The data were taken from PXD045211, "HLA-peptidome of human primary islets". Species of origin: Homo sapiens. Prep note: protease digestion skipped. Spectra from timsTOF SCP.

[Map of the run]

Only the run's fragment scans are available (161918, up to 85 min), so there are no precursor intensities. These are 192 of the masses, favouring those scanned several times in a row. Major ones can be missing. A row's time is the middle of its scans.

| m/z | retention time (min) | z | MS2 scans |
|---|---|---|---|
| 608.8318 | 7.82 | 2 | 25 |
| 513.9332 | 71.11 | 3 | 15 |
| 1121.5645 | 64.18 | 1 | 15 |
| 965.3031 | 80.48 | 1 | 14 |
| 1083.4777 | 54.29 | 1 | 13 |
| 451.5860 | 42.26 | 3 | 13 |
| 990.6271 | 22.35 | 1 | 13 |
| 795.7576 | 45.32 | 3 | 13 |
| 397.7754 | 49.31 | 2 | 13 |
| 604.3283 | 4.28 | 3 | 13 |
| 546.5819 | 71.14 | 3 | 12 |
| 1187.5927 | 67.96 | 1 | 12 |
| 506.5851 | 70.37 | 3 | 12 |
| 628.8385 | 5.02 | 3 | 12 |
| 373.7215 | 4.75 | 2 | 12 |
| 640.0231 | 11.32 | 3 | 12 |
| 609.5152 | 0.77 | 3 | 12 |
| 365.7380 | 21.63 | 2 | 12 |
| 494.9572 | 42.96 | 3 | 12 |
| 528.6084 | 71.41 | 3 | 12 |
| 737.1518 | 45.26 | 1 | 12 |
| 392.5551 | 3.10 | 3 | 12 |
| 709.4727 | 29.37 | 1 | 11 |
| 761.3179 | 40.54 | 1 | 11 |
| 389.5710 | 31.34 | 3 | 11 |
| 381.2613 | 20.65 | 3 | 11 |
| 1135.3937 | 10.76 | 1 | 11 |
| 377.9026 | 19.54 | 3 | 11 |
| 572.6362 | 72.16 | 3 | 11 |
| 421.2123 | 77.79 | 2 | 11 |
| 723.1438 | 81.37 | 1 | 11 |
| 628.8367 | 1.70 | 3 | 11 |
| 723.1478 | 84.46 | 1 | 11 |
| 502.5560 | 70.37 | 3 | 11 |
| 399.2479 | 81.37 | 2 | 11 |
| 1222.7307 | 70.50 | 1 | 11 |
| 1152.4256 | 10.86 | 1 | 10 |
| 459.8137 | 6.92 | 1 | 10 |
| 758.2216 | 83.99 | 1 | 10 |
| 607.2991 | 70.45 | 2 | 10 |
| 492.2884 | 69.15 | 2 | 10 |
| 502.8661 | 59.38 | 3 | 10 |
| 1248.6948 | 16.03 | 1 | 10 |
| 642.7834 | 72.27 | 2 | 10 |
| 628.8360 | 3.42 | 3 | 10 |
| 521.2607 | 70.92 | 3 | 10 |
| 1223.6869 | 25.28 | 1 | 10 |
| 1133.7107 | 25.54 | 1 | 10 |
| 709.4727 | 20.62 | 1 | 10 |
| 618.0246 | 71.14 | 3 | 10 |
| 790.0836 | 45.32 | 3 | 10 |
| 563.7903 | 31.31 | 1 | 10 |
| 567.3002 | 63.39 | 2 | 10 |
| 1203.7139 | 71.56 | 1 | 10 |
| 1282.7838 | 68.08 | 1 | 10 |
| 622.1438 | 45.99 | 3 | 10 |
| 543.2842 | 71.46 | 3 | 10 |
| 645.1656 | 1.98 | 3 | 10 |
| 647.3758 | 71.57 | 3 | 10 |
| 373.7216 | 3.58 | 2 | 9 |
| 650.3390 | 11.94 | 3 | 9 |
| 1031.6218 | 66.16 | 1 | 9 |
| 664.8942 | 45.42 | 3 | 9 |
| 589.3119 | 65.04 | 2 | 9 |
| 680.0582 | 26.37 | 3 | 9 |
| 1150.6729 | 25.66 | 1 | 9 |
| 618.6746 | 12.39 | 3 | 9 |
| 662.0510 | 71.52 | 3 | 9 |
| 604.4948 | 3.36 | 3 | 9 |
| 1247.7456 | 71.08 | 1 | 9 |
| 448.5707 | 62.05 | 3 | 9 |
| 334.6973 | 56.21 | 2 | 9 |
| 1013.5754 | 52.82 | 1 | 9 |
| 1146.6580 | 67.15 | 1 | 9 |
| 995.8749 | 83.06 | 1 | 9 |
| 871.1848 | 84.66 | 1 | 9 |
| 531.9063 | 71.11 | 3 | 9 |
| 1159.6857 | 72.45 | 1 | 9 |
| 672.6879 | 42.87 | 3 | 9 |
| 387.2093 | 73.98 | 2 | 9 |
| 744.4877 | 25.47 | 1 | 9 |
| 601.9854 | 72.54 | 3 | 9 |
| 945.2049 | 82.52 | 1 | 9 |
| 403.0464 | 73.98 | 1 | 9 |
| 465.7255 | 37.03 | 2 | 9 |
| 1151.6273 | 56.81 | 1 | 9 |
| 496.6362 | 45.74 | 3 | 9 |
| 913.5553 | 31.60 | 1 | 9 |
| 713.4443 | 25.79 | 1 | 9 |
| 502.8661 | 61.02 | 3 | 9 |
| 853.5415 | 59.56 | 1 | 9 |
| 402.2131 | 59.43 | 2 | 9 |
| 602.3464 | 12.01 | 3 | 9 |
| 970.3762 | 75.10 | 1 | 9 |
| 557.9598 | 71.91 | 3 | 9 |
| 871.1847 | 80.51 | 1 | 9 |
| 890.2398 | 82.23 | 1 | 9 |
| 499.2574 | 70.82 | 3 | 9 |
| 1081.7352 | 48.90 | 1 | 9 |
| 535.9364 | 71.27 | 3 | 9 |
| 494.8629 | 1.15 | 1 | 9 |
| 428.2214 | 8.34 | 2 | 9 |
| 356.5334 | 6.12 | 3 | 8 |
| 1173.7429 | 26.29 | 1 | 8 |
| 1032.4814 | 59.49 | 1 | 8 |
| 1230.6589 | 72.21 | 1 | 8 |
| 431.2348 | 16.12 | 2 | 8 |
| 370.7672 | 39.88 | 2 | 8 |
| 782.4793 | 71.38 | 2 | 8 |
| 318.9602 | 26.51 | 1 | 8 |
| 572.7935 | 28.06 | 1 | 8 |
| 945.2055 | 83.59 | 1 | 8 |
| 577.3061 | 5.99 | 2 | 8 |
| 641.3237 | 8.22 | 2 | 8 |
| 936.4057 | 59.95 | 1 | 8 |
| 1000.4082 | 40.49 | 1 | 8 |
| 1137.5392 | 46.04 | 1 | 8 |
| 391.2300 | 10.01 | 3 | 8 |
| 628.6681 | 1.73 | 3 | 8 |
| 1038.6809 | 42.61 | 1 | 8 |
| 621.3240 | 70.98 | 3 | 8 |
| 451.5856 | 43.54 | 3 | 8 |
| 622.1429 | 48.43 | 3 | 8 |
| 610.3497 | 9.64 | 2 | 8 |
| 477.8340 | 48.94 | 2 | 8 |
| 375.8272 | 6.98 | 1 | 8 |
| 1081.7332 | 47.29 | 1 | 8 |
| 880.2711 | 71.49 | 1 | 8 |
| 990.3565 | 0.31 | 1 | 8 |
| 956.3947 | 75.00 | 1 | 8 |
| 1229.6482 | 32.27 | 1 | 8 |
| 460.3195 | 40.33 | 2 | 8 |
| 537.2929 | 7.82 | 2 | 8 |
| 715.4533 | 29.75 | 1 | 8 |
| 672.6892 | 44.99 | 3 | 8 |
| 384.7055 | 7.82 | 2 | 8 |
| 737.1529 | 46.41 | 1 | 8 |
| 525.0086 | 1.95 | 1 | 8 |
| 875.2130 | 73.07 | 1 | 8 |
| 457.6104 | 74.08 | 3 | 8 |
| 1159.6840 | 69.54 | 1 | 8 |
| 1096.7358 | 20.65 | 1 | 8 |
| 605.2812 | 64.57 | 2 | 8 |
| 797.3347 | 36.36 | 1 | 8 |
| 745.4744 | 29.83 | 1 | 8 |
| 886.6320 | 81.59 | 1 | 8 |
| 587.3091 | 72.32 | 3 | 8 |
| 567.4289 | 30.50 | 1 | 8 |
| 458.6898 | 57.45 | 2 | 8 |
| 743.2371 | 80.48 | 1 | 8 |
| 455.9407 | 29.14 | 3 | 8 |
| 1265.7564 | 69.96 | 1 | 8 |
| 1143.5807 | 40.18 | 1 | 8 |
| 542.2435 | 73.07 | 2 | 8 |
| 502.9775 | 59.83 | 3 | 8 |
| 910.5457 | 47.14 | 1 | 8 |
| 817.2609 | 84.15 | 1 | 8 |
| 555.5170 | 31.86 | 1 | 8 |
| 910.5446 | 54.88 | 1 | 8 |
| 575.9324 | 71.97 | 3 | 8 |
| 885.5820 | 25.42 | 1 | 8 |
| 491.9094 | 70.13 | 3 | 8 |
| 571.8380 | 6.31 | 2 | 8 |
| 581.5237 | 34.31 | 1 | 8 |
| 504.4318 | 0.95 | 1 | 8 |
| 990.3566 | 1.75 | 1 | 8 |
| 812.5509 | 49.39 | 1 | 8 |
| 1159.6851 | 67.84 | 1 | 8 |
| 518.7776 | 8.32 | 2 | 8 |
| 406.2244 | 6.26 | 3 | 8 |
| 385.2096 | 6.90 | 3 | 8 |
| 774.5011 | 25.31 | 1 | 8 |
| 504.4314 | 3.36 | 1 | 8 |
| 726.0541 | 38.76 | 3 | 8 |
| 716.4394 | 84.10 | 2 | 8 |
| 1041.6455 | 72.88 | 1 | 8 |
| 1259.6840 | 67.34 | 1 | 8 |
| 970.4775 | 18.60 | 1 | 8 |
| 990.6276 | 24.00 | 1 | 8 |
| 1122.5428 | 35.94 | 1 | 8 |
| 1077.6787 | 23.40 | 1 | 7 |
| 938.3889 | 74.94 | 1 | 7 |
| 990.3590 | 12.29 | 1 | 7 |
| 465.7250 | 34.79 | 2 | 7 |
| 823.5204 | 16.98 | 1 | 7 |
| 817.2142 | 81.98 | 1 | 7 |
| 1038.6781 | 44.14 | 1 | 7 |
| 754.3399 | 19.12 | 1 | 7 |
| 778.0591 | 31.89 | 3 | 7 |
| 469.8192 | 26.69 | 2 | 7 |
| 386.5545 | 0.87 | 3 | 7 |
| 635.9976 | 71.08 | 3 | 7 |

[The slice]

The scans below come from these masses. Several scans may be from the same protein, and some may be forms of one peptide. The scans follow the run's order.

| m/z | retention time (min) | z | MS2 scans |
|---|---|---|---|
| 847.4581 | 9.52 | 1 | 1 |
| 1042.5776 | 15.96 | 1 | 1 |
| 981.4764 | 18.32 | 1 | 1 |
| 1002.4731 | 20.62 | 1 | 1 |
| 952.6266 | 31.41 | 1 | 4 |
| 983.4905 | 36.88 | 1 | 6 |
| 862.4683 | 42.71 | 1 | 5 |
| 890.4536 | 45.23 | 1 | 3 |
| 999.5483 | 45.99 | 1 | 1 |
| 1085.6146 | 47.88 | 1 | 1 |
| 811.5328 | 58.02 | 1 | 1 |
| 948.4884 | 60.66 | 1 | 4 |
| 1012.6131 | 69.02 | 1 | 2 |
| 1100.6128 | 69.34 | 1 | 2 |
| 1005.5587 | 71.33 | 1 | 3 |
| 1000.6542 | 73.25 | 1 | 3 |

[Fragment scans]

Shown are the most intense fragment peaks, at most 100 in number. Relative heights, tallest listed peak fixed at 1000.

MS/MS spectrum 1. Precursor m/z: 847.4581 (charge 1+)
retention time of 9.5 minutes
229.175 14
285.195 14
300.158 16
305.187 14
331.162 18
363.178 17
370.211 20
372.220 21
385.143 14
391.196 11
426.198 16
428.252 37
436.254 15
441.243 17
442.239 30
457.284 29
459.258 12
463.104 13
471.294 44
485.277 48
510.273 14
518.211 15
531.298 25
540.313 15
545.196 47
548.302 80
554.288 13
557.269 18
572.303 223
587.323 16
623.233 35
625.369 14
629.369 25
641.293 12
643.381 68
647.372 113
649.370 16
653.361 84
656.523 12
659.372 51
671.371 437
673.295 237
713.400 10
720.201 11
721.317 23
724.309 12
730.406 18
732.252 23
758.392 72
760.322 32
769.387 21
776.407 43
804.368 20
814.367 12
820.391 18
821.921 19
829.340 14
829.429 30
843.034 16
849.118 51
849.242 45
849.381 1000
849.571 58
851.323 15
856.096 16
Explained peaks:
* 363.178 = y4
* 548.302 = y6 +KG
* 647.372 = y7 +V
* 776.407 = y8 +E
* 300.158 = b3 +AEV
* 428.252 = b4 +K
* 485.277 = b5 +G
* 572.303 = b6 +S
* 671.371 = b7 +V
* 758.392 = b8 +S
* 531.298 = y6-NH3
* 629.369 = y7-H2O
* 554.288 = b6-H2O
* 653.361 = b7-H2O
* 643.381 = a7
* 730.406 = a8
* 829.429 = prec-H2O
* 285.195 = int(VKG)
* 331.162 = int(GSVS)
* 372.220 = int(VKGS)
Sequence: AEVKGSVSA (confidence 0.99)

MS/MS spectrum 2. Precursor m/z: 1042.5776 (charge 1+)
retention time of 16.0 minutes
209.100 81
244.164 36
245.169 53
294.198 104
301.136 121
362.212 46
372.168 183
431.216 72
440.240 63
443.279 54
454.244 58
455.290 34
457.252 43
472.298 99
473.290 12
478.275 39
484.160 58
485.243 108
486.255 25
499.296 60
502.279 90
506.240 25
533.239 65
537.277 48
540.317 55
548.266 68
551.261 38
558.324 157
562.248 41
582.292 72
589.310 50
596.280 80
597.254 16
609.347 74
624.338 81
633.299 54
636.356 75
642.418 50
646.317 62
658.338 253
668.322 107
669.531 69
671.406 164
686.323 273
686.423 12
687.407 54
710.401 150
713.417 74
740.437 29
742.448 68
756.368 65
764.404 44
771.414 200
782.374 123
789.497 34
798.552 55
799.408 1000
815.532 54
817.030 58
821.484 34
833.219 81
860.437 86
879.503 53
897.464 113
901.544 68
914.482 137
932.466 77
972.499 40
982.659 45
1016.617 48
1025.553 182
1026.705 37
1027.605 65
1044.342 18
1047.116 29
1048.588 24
Explained peaks:
* 244.164 = y2 +PK
* 558.324 = y5 +SNL
* 671.406 = y6 +L
* 742.448 = y7 +A
* 879.503 = y8 +H
* 301.136 = b2 +YH
* 372.168 = b3 +A
* 485.243 = b4 +L
* 686.323 = b6 +SN
* 799.408 = b7 +L
* 540.317 = y5-H2O
* 668.322 = b6-H2O
* 782.374 = b7-NH3
* 457.252 = a4
* 658.338 = a6
* 771.414 = a7
* 1025.553 = prec-NH3
* 486.255 = b4 13C
Sequence: YHALSNLPK (confidence 0.99)

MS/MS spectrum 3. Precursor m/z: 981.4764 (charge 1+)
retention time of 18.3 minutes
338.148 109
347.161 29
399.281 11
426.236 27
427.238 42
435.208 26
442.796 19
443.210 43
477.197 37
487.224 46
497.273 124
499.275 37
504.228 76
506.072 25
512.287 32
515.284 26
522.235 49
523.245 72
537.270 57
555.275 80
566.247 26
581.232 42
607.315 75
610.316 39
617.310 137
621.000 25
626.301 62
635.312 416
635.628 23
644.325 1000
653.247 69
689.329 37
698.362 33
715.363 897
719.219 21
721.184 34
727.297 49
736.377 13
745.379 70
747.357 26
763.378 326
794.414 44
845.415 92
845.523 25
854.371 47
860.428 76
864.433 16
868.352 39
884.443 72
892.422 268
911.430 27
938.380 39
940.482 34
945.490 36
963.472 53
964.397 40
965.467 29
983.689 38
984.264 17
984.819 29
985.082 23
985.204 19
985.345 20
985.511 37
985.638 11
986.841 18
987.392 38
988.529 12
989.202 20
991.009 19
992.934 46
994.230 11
Explained peaks:
* 347.161 = y3 +QEA
* 644.325 = y6 +PSL
* 715.363 = y7 +A
* 338.148 = b3 +HEA
* 435.208 = b4 +P
* 522.235 = b5 +S
* 635.312 = b6 +L
* 763.378 = b7 +Q
* 892.422 = b8 +E
* 443.210 = y4-NH3
* 626.301 = y6-H2O
* 698.362 = y7-NH3
* 504.228 = b5-H2O
* 617.310 = b6-H2O
* 745.379 = b7-H2O
* 607.315 = a6
* 864.433 = a8
* 963.472 = prec-H2O
* 426.236 = int(PSLQ)
* 555.275 = int(PSLQE)
Sequence: HEAPSLQEA (confidence 0.99)

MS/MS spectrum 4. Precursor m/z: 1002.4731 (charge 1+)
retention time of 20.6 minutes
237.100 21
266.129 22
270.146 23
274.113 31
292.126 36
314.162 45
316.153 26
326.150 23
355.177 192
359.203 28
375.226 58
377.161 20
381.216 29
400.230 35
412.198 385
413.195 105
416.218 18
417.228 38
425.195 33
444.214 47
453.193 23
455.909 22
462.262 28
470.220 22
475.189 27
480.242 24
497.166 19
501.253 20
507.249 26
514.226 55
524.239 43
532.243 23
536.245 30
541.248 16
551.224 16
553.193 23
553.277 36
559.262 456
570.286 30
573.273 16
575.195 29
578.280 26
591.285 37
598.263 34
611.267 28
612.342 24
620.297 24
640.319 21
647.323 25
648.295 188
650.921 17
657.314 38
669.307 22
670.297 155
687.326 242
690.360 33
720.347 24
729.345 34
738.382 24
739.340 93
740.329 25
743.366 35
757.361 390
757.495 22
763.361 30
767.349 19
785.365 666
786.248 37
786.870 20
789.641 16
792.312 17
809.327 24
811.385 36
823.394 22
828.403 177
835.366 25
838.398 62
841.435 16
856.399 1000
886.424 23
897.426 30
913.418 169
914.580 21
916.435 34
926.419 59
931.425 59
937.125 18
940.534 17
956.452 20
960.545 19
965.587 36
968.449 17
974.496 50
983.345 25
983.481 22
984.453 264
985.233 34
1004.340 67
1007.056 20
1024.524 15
Explained peaks:
* 355.177 = y4
* 412.198 = y5 +G
* 559.262 = y6 +F
* 687.326 = y7 +Q
* 316.153 = b3 +SEV
* 444.214 = b4 +Q
* 591.285 = b5 +F
* 648.295 = b6 +G
* 785.365 = b7 +H
* 856.399 = b8 +A
* 913.418 = b9 +G
* 670.297 = y7-NH3
* 897.426 = y9-H2O
* 573.273 = b5-H2O
* 767.349 = b7-H2O
* 838.398 = b8-H2O
* 416.218 = a4
* 757.361 = a7
* 828.403 = a8
* 984.453 = prec-H2O
* 266.129 = int(GHA)
* 413.195 = int(FGHA)
* 470.220 = int(QFGH)
Sequence: SEVQFGHAGA (confidence 0.99)

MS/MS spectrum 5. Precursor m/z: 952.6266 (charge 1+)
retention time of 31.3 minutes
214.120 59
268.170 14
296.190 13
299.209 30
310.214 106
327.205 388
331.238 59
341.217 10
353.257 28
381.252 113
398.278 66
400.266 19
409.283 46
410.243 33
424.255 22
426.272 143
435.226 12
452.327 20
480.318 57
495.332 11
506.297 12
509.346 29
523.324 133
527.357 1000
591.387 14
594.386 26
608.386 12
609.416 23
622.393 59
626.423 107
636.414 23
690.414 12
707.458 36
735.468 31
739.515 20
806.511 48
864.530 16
Explained peaks:
* 331.238 = y3 +IAK
* 527.357 = y5 +PV
* 626.423 = y6 +V
* 739.515 = y7 +I
* 214.120 = b2 +VN
* 327.205 = b3 +I
* 426.272 = b4 +V
* 523.324 = b5 +P
* 622.393 = b6 +V
* 735.468 = b7 +I
* 806.511 = b8 +A
* 506.297 = b5-NH3
* 299.209 = a3
* 398.278 = a4
* 495.332 = a5
* 310.214 = int(IVP)
* 381.252 = int(PVIA)
* 409.283 = int(IVPV)
* 424.255 = int(NIVP)
Sequence: VNIVPVIAK (confidence 0.99)

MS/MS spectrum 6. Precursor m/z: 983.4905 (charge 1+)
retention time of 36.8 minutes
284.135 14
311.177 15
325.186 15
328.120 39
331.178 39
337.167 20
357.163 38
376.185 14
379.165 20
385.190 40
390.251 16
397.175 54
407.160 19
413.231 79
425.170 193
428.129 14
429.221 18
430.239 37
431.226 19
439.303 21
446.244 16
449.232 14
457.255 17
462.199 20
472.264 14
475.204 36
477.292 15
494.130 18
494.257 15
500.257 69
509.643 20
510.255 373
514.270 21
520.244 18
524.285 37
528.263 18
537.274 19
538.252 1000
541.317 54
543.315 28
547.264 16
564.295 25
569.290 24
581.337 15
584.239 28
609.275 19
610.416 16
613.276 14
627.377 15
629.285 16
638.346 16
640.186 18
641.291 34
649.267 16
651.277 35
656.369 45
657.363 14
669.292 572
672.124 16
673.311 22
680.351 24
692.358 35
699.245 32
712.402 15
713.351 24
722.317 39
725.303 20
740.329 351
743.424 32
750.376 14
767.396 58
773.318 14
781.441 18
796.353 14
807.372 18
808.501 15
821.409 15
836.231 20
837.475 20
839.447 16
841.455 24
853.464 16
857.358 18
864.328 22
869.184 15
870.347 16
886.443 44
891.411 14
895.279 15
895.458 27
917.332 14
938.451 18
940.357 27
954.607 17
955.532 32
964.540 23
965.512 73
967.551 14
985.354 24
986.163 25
Explained peaks:
* 446.244 = y4
* 656.369 = y6 +PI
* 743.424 = y7 +S
* 328.120 = b3 +(-17.03)-QES
* 425.170 = b4 +P
* 538.252 = b5 +I
* 669.292 = b6 +M
* 740.329 = b7 +A
* 429.221 = y4-NH3
* 407.160 = b4-H2O
* 520.244 = b5-H2O
* 651.277 = b6-H2O
* 722.317 = b7-H2O
* 397.175 = a4
* 510.255 = a5
* 641.291 = a6
* 331.178 = int(MAK)
* 541.317 = int(PIMAK)
* 657.363 = y6 13C
Sequence: (-17.03)-QESPIMAKP (confidence 0.99)

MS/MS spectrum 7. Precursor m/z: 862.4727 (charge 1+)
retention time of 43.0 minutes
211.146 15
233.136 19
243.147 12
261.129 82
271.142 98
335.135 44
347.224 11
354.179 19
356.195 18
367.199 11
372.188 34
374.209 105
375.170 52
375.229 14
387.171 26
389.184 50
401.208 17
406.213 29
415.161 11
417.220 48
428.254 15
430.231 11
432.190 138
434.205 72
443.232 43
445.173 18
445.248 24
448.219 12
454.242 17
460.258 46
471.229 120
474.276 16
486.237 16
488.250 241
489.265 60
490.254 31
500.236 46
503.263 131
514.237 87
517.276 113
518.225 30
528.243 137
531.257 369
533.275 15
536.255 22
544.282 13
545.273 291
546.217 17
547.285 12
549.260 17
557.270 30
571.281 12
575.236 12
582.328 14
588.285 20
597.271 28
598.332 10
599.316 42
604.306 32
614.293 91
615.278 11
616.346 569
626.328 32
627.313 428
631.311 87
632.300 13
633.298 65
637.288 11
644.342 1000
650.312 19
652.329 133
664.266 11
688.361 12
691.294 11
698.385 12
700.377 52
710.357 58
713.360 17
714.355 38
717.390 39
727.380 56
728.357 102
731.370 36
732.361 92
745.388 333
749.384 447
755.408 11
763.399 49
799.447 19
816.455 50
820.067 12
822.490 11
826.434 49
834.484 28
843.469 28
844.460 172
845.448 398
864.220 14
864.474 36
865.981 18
Explained peaks:
* 375.229 = y4
* 489.265 = y5 +N
* 652.329 = y6 +Y
* 749.384 = y7 +P
* 211.146 = b2 +LP
* 374.209 = b3 +Y
* 488.250 = b4 +N
* 545.273 = b5 +G
* 644.342 = b6 +V
* 745.388 = b7 +T
* 731.370 = y7-H2O
* 732.361 = y7-NH3
* 471.229 = b4-NH3
* 528.243 = b5-NH3
* 626.328 = b6-H2O
* 627.313 = b6-NH3
* 727.380 = b7-H2O
* 728.357 = b7-NH3
* 460.258 = a4
* 517.276 = a5
* 616.346 = a6
* 717.390 = a7
* 844.460 = prec-H2O
* 845.448 = prec-NH3
* 271.142 = int(NGV)
* 335.135 = int(YNG)
* 372.188 = int(NGVT)
* 375.170 = int(PYN)
* 432.190 = int(PYNG)
* 434.205 = int(YNGV)
* 531.257 = int(PYNGV)
* 632.300 = int(PYNGVT)
Sequence: LPYNGVTV (confidence 0.99)

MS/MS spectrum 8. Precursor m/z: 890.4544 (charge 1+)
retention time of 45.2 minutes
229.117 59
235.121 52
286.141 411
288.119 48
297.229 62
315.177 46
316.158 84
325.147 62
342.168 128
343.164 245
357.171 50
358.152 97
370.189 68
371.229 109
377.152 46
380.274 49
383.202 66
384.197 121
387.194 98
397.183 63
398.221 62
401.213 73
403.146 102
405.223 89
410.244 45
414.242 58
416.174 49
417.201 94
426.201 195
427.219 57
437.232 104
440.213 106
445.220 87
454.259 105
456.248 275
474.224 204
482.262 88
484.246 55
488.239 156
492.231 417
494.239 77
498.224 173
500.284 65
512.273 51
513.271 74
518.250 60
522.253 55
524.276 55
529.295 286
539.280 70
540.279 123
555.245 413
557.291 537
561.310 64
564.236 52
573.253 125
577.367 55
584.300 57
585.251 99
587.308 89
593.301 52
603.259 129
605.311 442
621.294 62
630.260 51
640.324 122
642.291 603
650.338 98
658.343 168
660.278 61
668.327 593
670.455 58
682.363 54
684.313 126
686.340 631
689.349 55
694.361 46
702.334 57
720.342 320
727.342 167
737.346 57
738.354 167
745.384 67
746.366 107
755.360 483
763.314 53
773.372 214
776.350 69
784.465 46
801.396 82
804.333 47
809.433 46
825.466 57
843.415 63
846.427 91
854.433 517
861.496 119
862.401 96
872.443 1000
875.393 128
Explained peaks:
* 492.231 = y5
* 605.311 = y6 +L
* 720.342 = y7 +D
* 286.141 = b3 +GLD
* 456.248 = b5 +LG
* 557.291 = b6 +T
* 686.340 = b7 +E
* 773.372 = b8 +S
* 417.201 = y4-H2O
* 474.224 = y5-H2O
* 587.308 = y6-H2O
* 702.334 = y7-H2O
* 539.280 = b6-H2O
* 668.327 = b7-H2O
* 755.360 = b8-H2O
* 529.295 = a6
* 658.343 = a7
* 745.384 = a8
* 872.443 = prec-H2O
* 229.117 = int(LD)
* 288.119 = int(GTE)
* 387.194 = int(DLGT)
Sequence: GLDLGTESV (confidence 0.99)

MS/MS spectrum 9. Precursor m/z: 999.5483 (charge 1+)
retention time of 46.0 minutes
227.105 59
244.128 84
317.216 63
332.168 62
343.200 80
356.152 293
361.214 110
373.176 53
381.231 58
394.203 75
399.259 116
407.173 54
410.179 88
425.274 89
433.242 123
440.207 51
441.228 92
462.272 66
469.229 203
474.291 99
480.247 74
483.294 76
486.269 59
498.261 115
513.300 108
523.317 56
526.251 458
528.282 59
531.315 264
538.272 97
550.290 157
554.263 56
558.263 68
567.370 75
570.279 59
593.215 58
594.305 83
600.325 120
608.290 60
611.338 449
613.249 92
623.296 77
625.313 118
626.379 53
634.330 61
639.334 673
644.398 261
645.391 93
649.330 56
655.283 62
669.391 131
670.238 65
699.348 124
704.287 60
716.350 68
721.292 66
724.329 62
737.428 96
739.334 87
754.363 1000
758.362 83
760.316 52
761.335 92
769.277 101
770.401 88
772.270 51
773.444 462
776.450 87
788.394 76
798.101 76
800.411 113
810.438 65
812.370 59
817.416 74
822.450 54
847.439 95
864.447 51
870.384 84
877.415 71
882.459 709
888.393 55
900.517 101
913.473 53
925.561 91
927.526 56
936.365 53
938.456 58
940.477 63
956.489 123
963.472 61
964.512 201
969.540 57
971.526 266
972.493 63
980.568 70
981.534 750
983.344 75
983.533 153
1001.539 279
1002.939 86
Explained peaks:
* 361.214 = y3 +DKV
* 474.291 = y4 +L
* 531.315 = y5 +G
* 644.398 = y6 +L
* 773.444 = y7 +E
* 227.105 = b2 +PE
* 356.152 = b3 +E
* 469.229 = b4 +L
* 526.251 = b5 +G
* 639.334 = b6 +L
* 754.363 = b7 +D
* 882.459 = b8 +K
* 343.200 = y3-H2O
* 513.300 = y5-H2O
* 626.379 = y6-H2O
* 864.447 = b8-H2O
* 441.228 = a4
* 498.261 = a5
* 611.338 = a6
* 981.534 = prec-H2O
* 244.128 = int(DK)
* 645.391 = y6 13C
Sequence: PEELGLDKV (confidence 0.99)

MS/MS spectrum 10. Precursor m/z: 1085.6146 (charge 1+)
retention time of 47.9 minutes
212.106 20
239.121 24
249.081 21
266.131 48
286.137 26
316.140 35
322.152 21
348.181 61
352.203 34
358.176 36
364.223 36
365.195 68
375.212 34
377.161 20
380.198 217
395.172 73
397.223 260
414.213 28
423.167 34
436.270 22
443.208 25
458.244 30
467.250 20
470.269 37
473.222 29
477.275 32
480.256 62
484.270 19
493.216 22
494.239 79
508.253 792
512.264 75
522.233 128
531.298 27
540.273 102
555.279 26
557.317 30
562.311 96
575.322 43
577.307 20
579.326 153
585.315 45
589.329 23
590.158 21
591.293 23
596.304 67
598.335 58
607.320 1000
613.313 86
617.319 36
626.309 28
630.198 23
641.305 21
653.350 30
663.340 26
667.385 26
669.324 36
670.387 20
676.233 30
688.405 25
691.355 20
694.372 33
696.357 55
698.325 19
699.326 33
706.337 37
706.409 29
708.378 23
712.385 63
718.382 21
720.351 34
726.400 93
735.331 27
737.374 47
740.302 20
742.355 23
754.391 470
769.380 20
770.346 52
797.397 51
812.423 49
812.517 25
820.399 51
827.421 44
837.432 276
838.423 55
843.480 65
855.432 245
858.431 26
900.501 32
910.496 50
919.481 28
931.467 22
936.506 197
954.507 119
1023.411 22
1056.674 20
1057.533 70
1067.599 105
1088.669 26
Explained peaks:
* 706.409 = y6
* 843.480 = y7 +H
* 380.198 = b3 +LEH
* 508.253 = b4 +Q
* 607.320 = b5 +V
* 754.391 = b6 +F
* 855.432 = b7 +T
* 954.507 = b8 +V
* 688.405 = y6-H2O
* 737.374 = b6-NH3
* 837.432 = b7-H2O
* 838.423 = b7-NH3
* 936.506 = b8-H2O
* 352.203 = a3
* 480.256 = a4
* 579.326 = a5
* 726.400 = a6
* 1067.599 = prec-H2O
* 365.195 = int(HQV)
* 377.161 = int(EHQ-H2O)
* 395.172 = int(EHQ)
* 494.239 = int(EHQV)
* 512.264 = int(HQVF)
Sequence: LEHQVFTVL (confidence 0.99)

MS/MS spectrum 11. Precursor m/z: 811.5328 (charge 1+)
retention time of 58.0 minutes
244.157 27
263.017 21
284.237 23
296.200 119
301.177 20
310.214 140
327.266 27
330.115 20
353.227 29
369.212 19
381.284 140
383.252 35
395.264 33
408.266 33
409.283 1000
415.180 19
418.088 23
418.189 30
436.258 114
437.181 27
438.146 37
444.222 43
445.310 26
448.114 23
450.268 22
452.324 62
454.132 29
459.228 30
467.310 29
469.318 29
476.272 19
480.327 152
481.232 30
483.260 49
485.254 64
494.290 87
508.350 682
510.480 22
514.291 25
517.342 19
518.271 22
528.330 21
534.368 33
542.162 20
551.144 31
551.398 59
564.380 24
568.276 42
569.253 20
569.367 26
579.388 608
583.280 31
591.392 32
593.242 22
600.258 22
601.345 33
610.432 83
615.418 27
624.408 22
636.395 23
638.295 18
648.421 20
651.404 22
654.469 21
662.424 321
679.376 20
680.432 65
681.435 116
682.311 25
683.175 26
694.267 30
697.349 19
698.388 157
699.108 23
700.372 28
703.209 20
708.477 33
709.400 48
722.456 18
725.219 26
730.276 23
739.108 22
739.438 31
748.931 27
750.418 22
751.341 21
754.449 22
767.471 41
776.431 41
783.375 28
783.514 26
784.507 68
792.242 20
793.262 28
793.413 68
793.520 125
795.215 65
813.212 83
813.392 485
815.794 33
Explained peaks:
* 615.418 = y6
* 296.200 = b3 +VPV
* 409.283 = b4 +I
* 508.350 = b5 +V
* 579.388 = b6 +A
* 680.432 = b7 +T
* 662.424 = b7-H2O
* 381.284 = a4
* 551.398 = a6
* 793.520 = prec-H2O
* 310.214 = int(PVI)
* 480.327 = int(PVIVA)
Sequence: VPVIVATI (confidence 0.95)

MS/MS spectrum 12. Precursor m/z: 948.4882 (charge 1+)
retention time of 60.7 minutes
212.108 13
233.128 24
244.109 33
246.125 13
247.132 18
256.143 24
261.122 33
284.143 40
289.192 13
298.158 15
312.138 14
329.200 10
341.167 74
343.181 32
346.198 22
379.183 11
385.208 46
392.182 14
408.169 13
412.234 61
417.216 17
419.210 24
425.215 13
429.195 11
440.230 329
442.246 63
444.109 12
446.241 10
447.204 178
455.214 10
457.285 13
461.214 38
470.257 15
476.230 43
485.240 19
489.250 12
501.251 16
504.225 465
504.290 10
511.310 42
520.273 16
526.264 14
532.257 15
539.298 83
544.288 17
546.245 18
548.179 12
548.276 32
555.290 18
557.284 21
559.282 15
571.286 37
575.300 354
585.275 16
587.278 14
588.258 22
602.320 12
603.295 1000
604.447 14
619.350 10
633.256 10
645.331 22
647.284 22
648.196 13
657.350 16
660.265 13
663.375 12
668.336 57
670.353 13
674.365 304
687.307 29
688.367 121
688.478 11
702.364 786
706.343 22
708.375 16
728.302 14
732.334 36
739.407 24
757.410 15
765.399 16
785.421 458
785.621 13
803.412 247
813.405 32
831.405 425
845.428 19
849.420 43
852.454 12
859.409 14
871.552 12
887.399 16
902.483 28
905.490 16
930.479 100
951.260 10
Explained peaks:
* 247.132 = y2 +EV
* 346.198 = y3 +V
* 688.367 = y6 +WGV
* 785.421 = y7 +P
* 261.122 = b2 +YP
* 447.204 = b3 +W
* 504.225 = b4 +G
* 603.295 = b5 +V
* 702.364 = b6 +V
* 831.405 = b7 +E
* 670.353 = y6-H2O
* 233.128 = a2
* 419.210 = a3
* 476.230 = a4
* 575.300 = a5
* 674.365 = a6
* 803.412 = a7
* 930.479 = prec-H2O
* 244.109 = int(WG)
* 256.143 = int(PW-CO)
* 284.143 = int(PW)
* 341.167 = int(PWG)
* 343.181 = int(WGV)
* 385.208 = int(GVVE)
* 440.230 = int(PWGV)
* 442.246 = int(WGVV)
* 539.298 = int(PWGVV)
* 668.336 = int(PWGVVE)
Sequence: YPWGVVEV (confidence 0.99)

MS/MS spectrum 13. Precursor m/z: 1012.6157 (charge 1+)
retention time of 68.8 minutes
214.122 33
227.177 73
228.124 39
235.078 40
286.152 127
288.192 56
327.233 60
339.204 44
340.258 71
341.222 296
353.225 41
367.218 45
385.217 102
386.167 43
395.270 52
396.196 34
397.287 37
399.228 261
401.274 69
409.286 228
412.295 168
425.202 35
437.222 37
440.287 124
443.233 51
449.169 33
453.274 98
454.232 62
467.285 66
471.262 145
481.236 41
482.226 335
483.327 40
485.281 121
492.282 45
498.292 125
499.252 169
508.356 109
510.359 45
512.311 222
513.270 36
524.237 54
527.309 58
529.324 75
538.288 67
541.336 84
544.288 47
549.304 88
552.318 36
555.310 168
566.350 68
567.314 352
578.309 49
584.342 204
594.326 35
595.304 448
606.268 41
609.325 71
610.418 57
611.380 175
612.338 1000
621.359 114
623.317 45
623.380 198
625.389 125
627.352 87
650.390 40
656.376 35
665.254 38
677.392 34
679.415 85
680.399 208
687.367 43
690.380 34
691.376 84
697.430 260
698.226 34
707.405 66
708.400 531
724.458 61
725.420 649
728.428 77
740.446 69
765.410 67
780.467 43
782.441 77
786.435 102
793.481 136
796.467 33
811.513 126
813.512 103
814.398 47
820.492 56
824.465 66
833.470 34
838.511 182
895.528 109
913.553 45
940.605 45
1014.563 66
Explained peaks:
* 288.192 = y3 +IGV
* 401.274 = y4 +L
* 786.435 = y8
* 227.177 = b2 +IL
* 341.222 = b3 +N
* 440.287 = b4 +V
* 555.310 = b5 +D
* 612.338 = b6 +G
* 725.420 = b7 +L
* 838.511 = b8 +I
* 895.528 = b9 +G
* 538.288 = b5-NH3
* 594.326 = b6-H2O
* 595.304 = b6-NH3
* 707.405 = b7-H2O
* 708.400 = b7-NH3
* 820.492 = b8-H2O
* 412.295 = a4
* 584.342 = a6
* 697.430 = a7
* 386.167 = int(NVDG)
* 399.228 = int(DGLI)
Sequence: ILNVDGLIGV (confidence 0.99)

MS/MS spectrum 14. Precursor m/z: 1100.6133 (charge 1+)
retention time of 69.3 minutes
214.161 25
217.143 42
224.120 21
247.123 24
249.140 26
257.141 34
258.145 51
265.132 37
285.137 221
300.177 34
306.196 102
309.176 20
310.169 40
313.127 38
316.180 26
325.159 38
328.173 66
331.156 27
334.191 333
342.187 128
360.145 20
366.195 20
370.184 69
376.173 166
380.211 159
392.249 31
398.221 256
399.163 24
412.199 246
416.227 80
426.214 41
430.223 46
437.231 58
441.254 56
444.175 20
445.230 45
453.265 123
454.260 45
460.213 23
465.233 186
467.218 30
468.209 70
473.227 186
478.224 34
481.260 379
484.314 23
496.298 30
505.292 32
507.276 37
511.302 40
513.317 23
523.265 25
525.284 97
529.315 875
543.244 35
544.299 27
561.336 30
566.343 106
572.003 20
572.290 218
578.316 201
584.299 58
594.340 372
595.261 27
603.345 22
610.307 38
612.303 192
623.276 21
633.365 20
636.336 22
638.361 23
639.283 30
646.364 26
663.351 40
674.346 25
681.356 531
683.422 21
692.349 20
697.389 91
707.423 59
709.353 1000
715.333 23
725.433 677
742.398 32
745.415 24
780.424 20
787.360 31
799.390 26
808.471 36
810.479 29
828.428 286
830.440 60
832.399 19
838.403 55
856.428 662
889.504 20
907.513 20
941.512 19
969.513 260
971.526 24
Explained peaks:
* 392.249 = y3 +FLL
* 529.315 = y4 +H
* 725.433 = y6 +PV
* 376.173 = b3 +MLM
* 473.227 = b4 +P
* 572.290 = b5 +V
* 709.353 = b6 +H
* 856.428 = b7 +F
* 969.513 = b8 +L
* 511.302 = y4-H2O
* 838.403 = b7-H2O
* 217.143 = a2
* 445.230 = a4
* 544.299 = a5
* 681.356 = a6
* 828.428 = a7
* 941.512 = a8
* 328.173 = int(MPV)
* 334.191 = int(PVH)
* 342.187 = int(LMP)
* 398.221 = int(HFL)
* 441.254 = int(LMPV)
* 465.233 = int(MPVH)
* 481.260 = int(PVHF)
* 594.340 = int(PVHFL)
Sequence: MLMPVHFLL (confidence 0.99)

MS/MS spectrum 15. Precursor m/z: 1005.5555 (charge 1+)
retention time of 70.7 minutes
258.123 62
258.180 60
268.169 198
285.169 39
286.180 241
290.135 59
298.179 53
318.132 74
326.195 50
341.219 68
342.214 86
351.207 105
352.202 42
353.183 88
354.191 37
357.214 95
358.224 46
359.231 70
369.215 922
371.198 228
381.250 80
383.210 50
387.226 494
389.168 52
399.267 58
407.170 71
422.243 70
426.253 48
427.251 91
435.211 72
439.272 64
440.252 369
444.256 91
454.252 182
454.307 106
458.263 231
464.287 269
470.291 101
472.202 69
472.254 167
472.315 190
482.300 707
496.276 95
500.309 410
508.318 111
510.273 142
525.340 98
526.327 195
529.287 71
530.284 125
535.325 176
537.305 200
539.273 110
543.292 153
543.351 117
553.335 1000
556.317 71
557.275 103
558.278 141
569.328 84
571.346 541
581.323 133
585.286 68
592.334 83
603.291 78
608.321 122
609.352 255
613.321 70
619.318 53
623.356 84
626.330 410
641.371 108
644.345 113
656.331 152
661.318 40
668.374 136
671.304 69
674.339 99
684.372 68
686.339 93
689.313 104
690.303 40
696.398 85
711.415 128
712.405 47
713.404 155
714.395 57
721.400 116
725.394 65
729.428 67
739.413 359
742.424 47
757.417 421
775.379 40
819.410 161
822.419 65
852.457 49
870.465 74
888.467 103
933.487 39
Explained peaks:
* 435.211 = y3 +WMV
* 619.318 = y5 +IA
* 286.180 = b3 +TLA
* 387.226 = b4 +T
* 500.309 = b5 +I
* 571.346 = b6 +A
* 757.417 = b7 +W
* 888.467 = b8 +M
* 369.215 = b4-H2O
* 482.300 = b5-H2O
* 553.335 = b6-H2O
* 739.413 = b7-H2O
* 870.465 = b8-H2O
* 258.180 = a3
* 359.231 = a4
* 472.315 = a5
* 543.351 = a6
* 729.428 = a7
* 357.214 = int(ATIA)
* 389.168 = int(AWM)
* 399.267 = int(LATI)
* 472.254 = int(TIAW)
* 358.224 = int(ATIA) 13C
Sequence: TLATIAWMV (confidence 0.99)

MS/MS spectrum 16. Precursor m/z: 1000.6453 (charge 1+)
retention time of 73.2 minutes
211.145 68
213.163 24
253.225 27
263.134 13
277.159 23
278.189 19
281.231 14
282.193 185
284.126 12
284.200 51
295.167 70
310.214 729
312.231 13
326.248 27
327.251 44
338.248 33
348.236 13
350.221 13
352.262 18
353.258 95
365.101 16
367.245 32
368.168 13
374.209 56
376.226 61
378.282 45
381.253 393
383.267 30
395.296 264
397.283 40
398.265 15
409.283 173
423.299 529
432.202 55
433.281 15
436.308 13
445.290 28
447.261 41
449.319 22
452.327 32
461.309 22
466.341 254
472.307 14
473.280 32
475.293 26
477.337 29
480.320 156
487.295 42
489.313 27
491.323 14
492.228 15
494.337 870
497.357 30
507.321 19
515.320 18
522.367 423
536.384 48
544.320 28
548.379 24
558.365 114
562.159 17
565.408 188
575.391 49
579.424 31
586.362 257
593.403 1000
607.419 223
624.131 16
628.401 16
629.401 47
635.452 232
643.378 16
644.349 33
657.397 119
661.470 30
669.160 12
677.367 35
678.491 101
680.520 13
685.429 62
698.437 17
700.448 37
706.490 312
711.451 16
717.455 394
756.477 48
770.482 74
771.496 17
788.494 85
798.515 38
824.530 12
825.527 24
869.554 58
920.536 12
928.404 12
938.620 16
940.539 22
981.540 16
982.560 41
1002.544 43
Explained peaks:
* 295.167 = y2 +YL
* 507.321 = y4 +VI
* 717.455 = y6 +PL
* 788.494 = y7 +A
* 213.163 = b2 +VL
* 284.200 = b3 +A
* 381.253 = b4 +P
* 494.337 = b5 +L
* 593.403 = b6 +V
* 706.490 = b7 +I
* 869.554 = b8 +Y
* 277.159 = y2-H2O
* 489.313 = y4-H2O
* 575.391 = b6-H2O
* 353.258 = a4
* 466.341 = a5
* 565.408 = a6
* 678.491 = a7
* 310.214 = int(PLV)
* 326.248 = int(LVI)
* 376.226 = int(VIY)
* 423.299 = int(PLVI)
* 586.362 = int(PLVIY)
Sequence: VLAPLVIYL (confidence 0.99)

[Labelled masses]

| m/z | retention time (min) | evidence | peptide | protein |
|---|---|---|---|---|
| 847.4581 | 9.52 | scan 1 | AEVKGSVSA | RECQL5 |
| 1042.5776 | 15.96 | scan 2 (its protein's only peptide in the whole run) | YHALSNLPK | PSMD11 (rests on one peptide) |
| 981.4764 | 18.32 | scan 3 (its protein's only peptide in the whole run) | HEAPSLQEA | ZC3H3 (rests on one peptide) |
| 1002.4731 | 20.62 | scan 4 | SEVQFGHAGA | ACLY |
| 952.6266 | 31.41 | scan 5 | VNIVPVIAK | SEPTIN2 (or a close relative) |
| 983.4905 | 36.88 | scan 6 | (-17.03)-QESPIMAKP | ARFGAP3 |
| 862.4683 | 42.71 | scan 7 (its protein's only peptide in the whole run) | LPYNGVTV | GTF3C2 (rests on one peptide) |
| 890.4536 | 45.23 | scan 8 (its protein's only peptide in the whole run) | GLDLGTESV | TOM1L2 (rests on one peptide) |
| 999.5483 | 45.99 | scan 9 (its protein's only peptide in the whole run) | PEELGLDKV | COX5A (rests on one peptide) |
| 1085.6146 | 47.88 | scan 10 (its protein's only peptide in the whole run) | LEHQVFTVL | CLP1 (rests on one peptide) |
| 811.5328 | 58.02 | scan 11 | VPVIVATI | RECQL5 |
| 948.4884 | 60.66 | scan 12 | YPWGVVEV | SEPTIN2 |
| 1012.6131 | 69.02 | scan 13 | ILNVDGLIGV | ACLY |
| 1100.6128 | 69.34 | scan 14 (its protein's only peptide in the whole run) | MLMPVHFLL | UCN3 (rests on one peptide) |
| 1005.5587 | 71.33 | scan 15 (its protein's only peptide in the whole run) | TLATIAWMV | GLIPR1 (rests on one peptide) |
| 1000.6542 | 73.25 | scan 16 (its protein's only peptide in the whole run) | VLAPLVIYL | FZD8 (rests on one peptide) |

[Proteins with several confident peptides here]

- Scans 1 and 11: 2 peptides of ATP-dependent DNA helicase Q5 (RECQL5, O94762). These scans cover residues 310-317 and 881-889 of its 991 residues.
- Scans 4 and 13: 2 peptides of ATP-citrate synthase (ACLY, P53396). These scans cover residues 754-763 and 1022-1031 of its 1101 residues.
- Scans 5 and 12: 2 peptides of Septin-2 (SEPTIN2, Q15019). These scans cover residues 175-183 and 258-265 of its 361 residues. 1 of the peptides could also come from a close relative.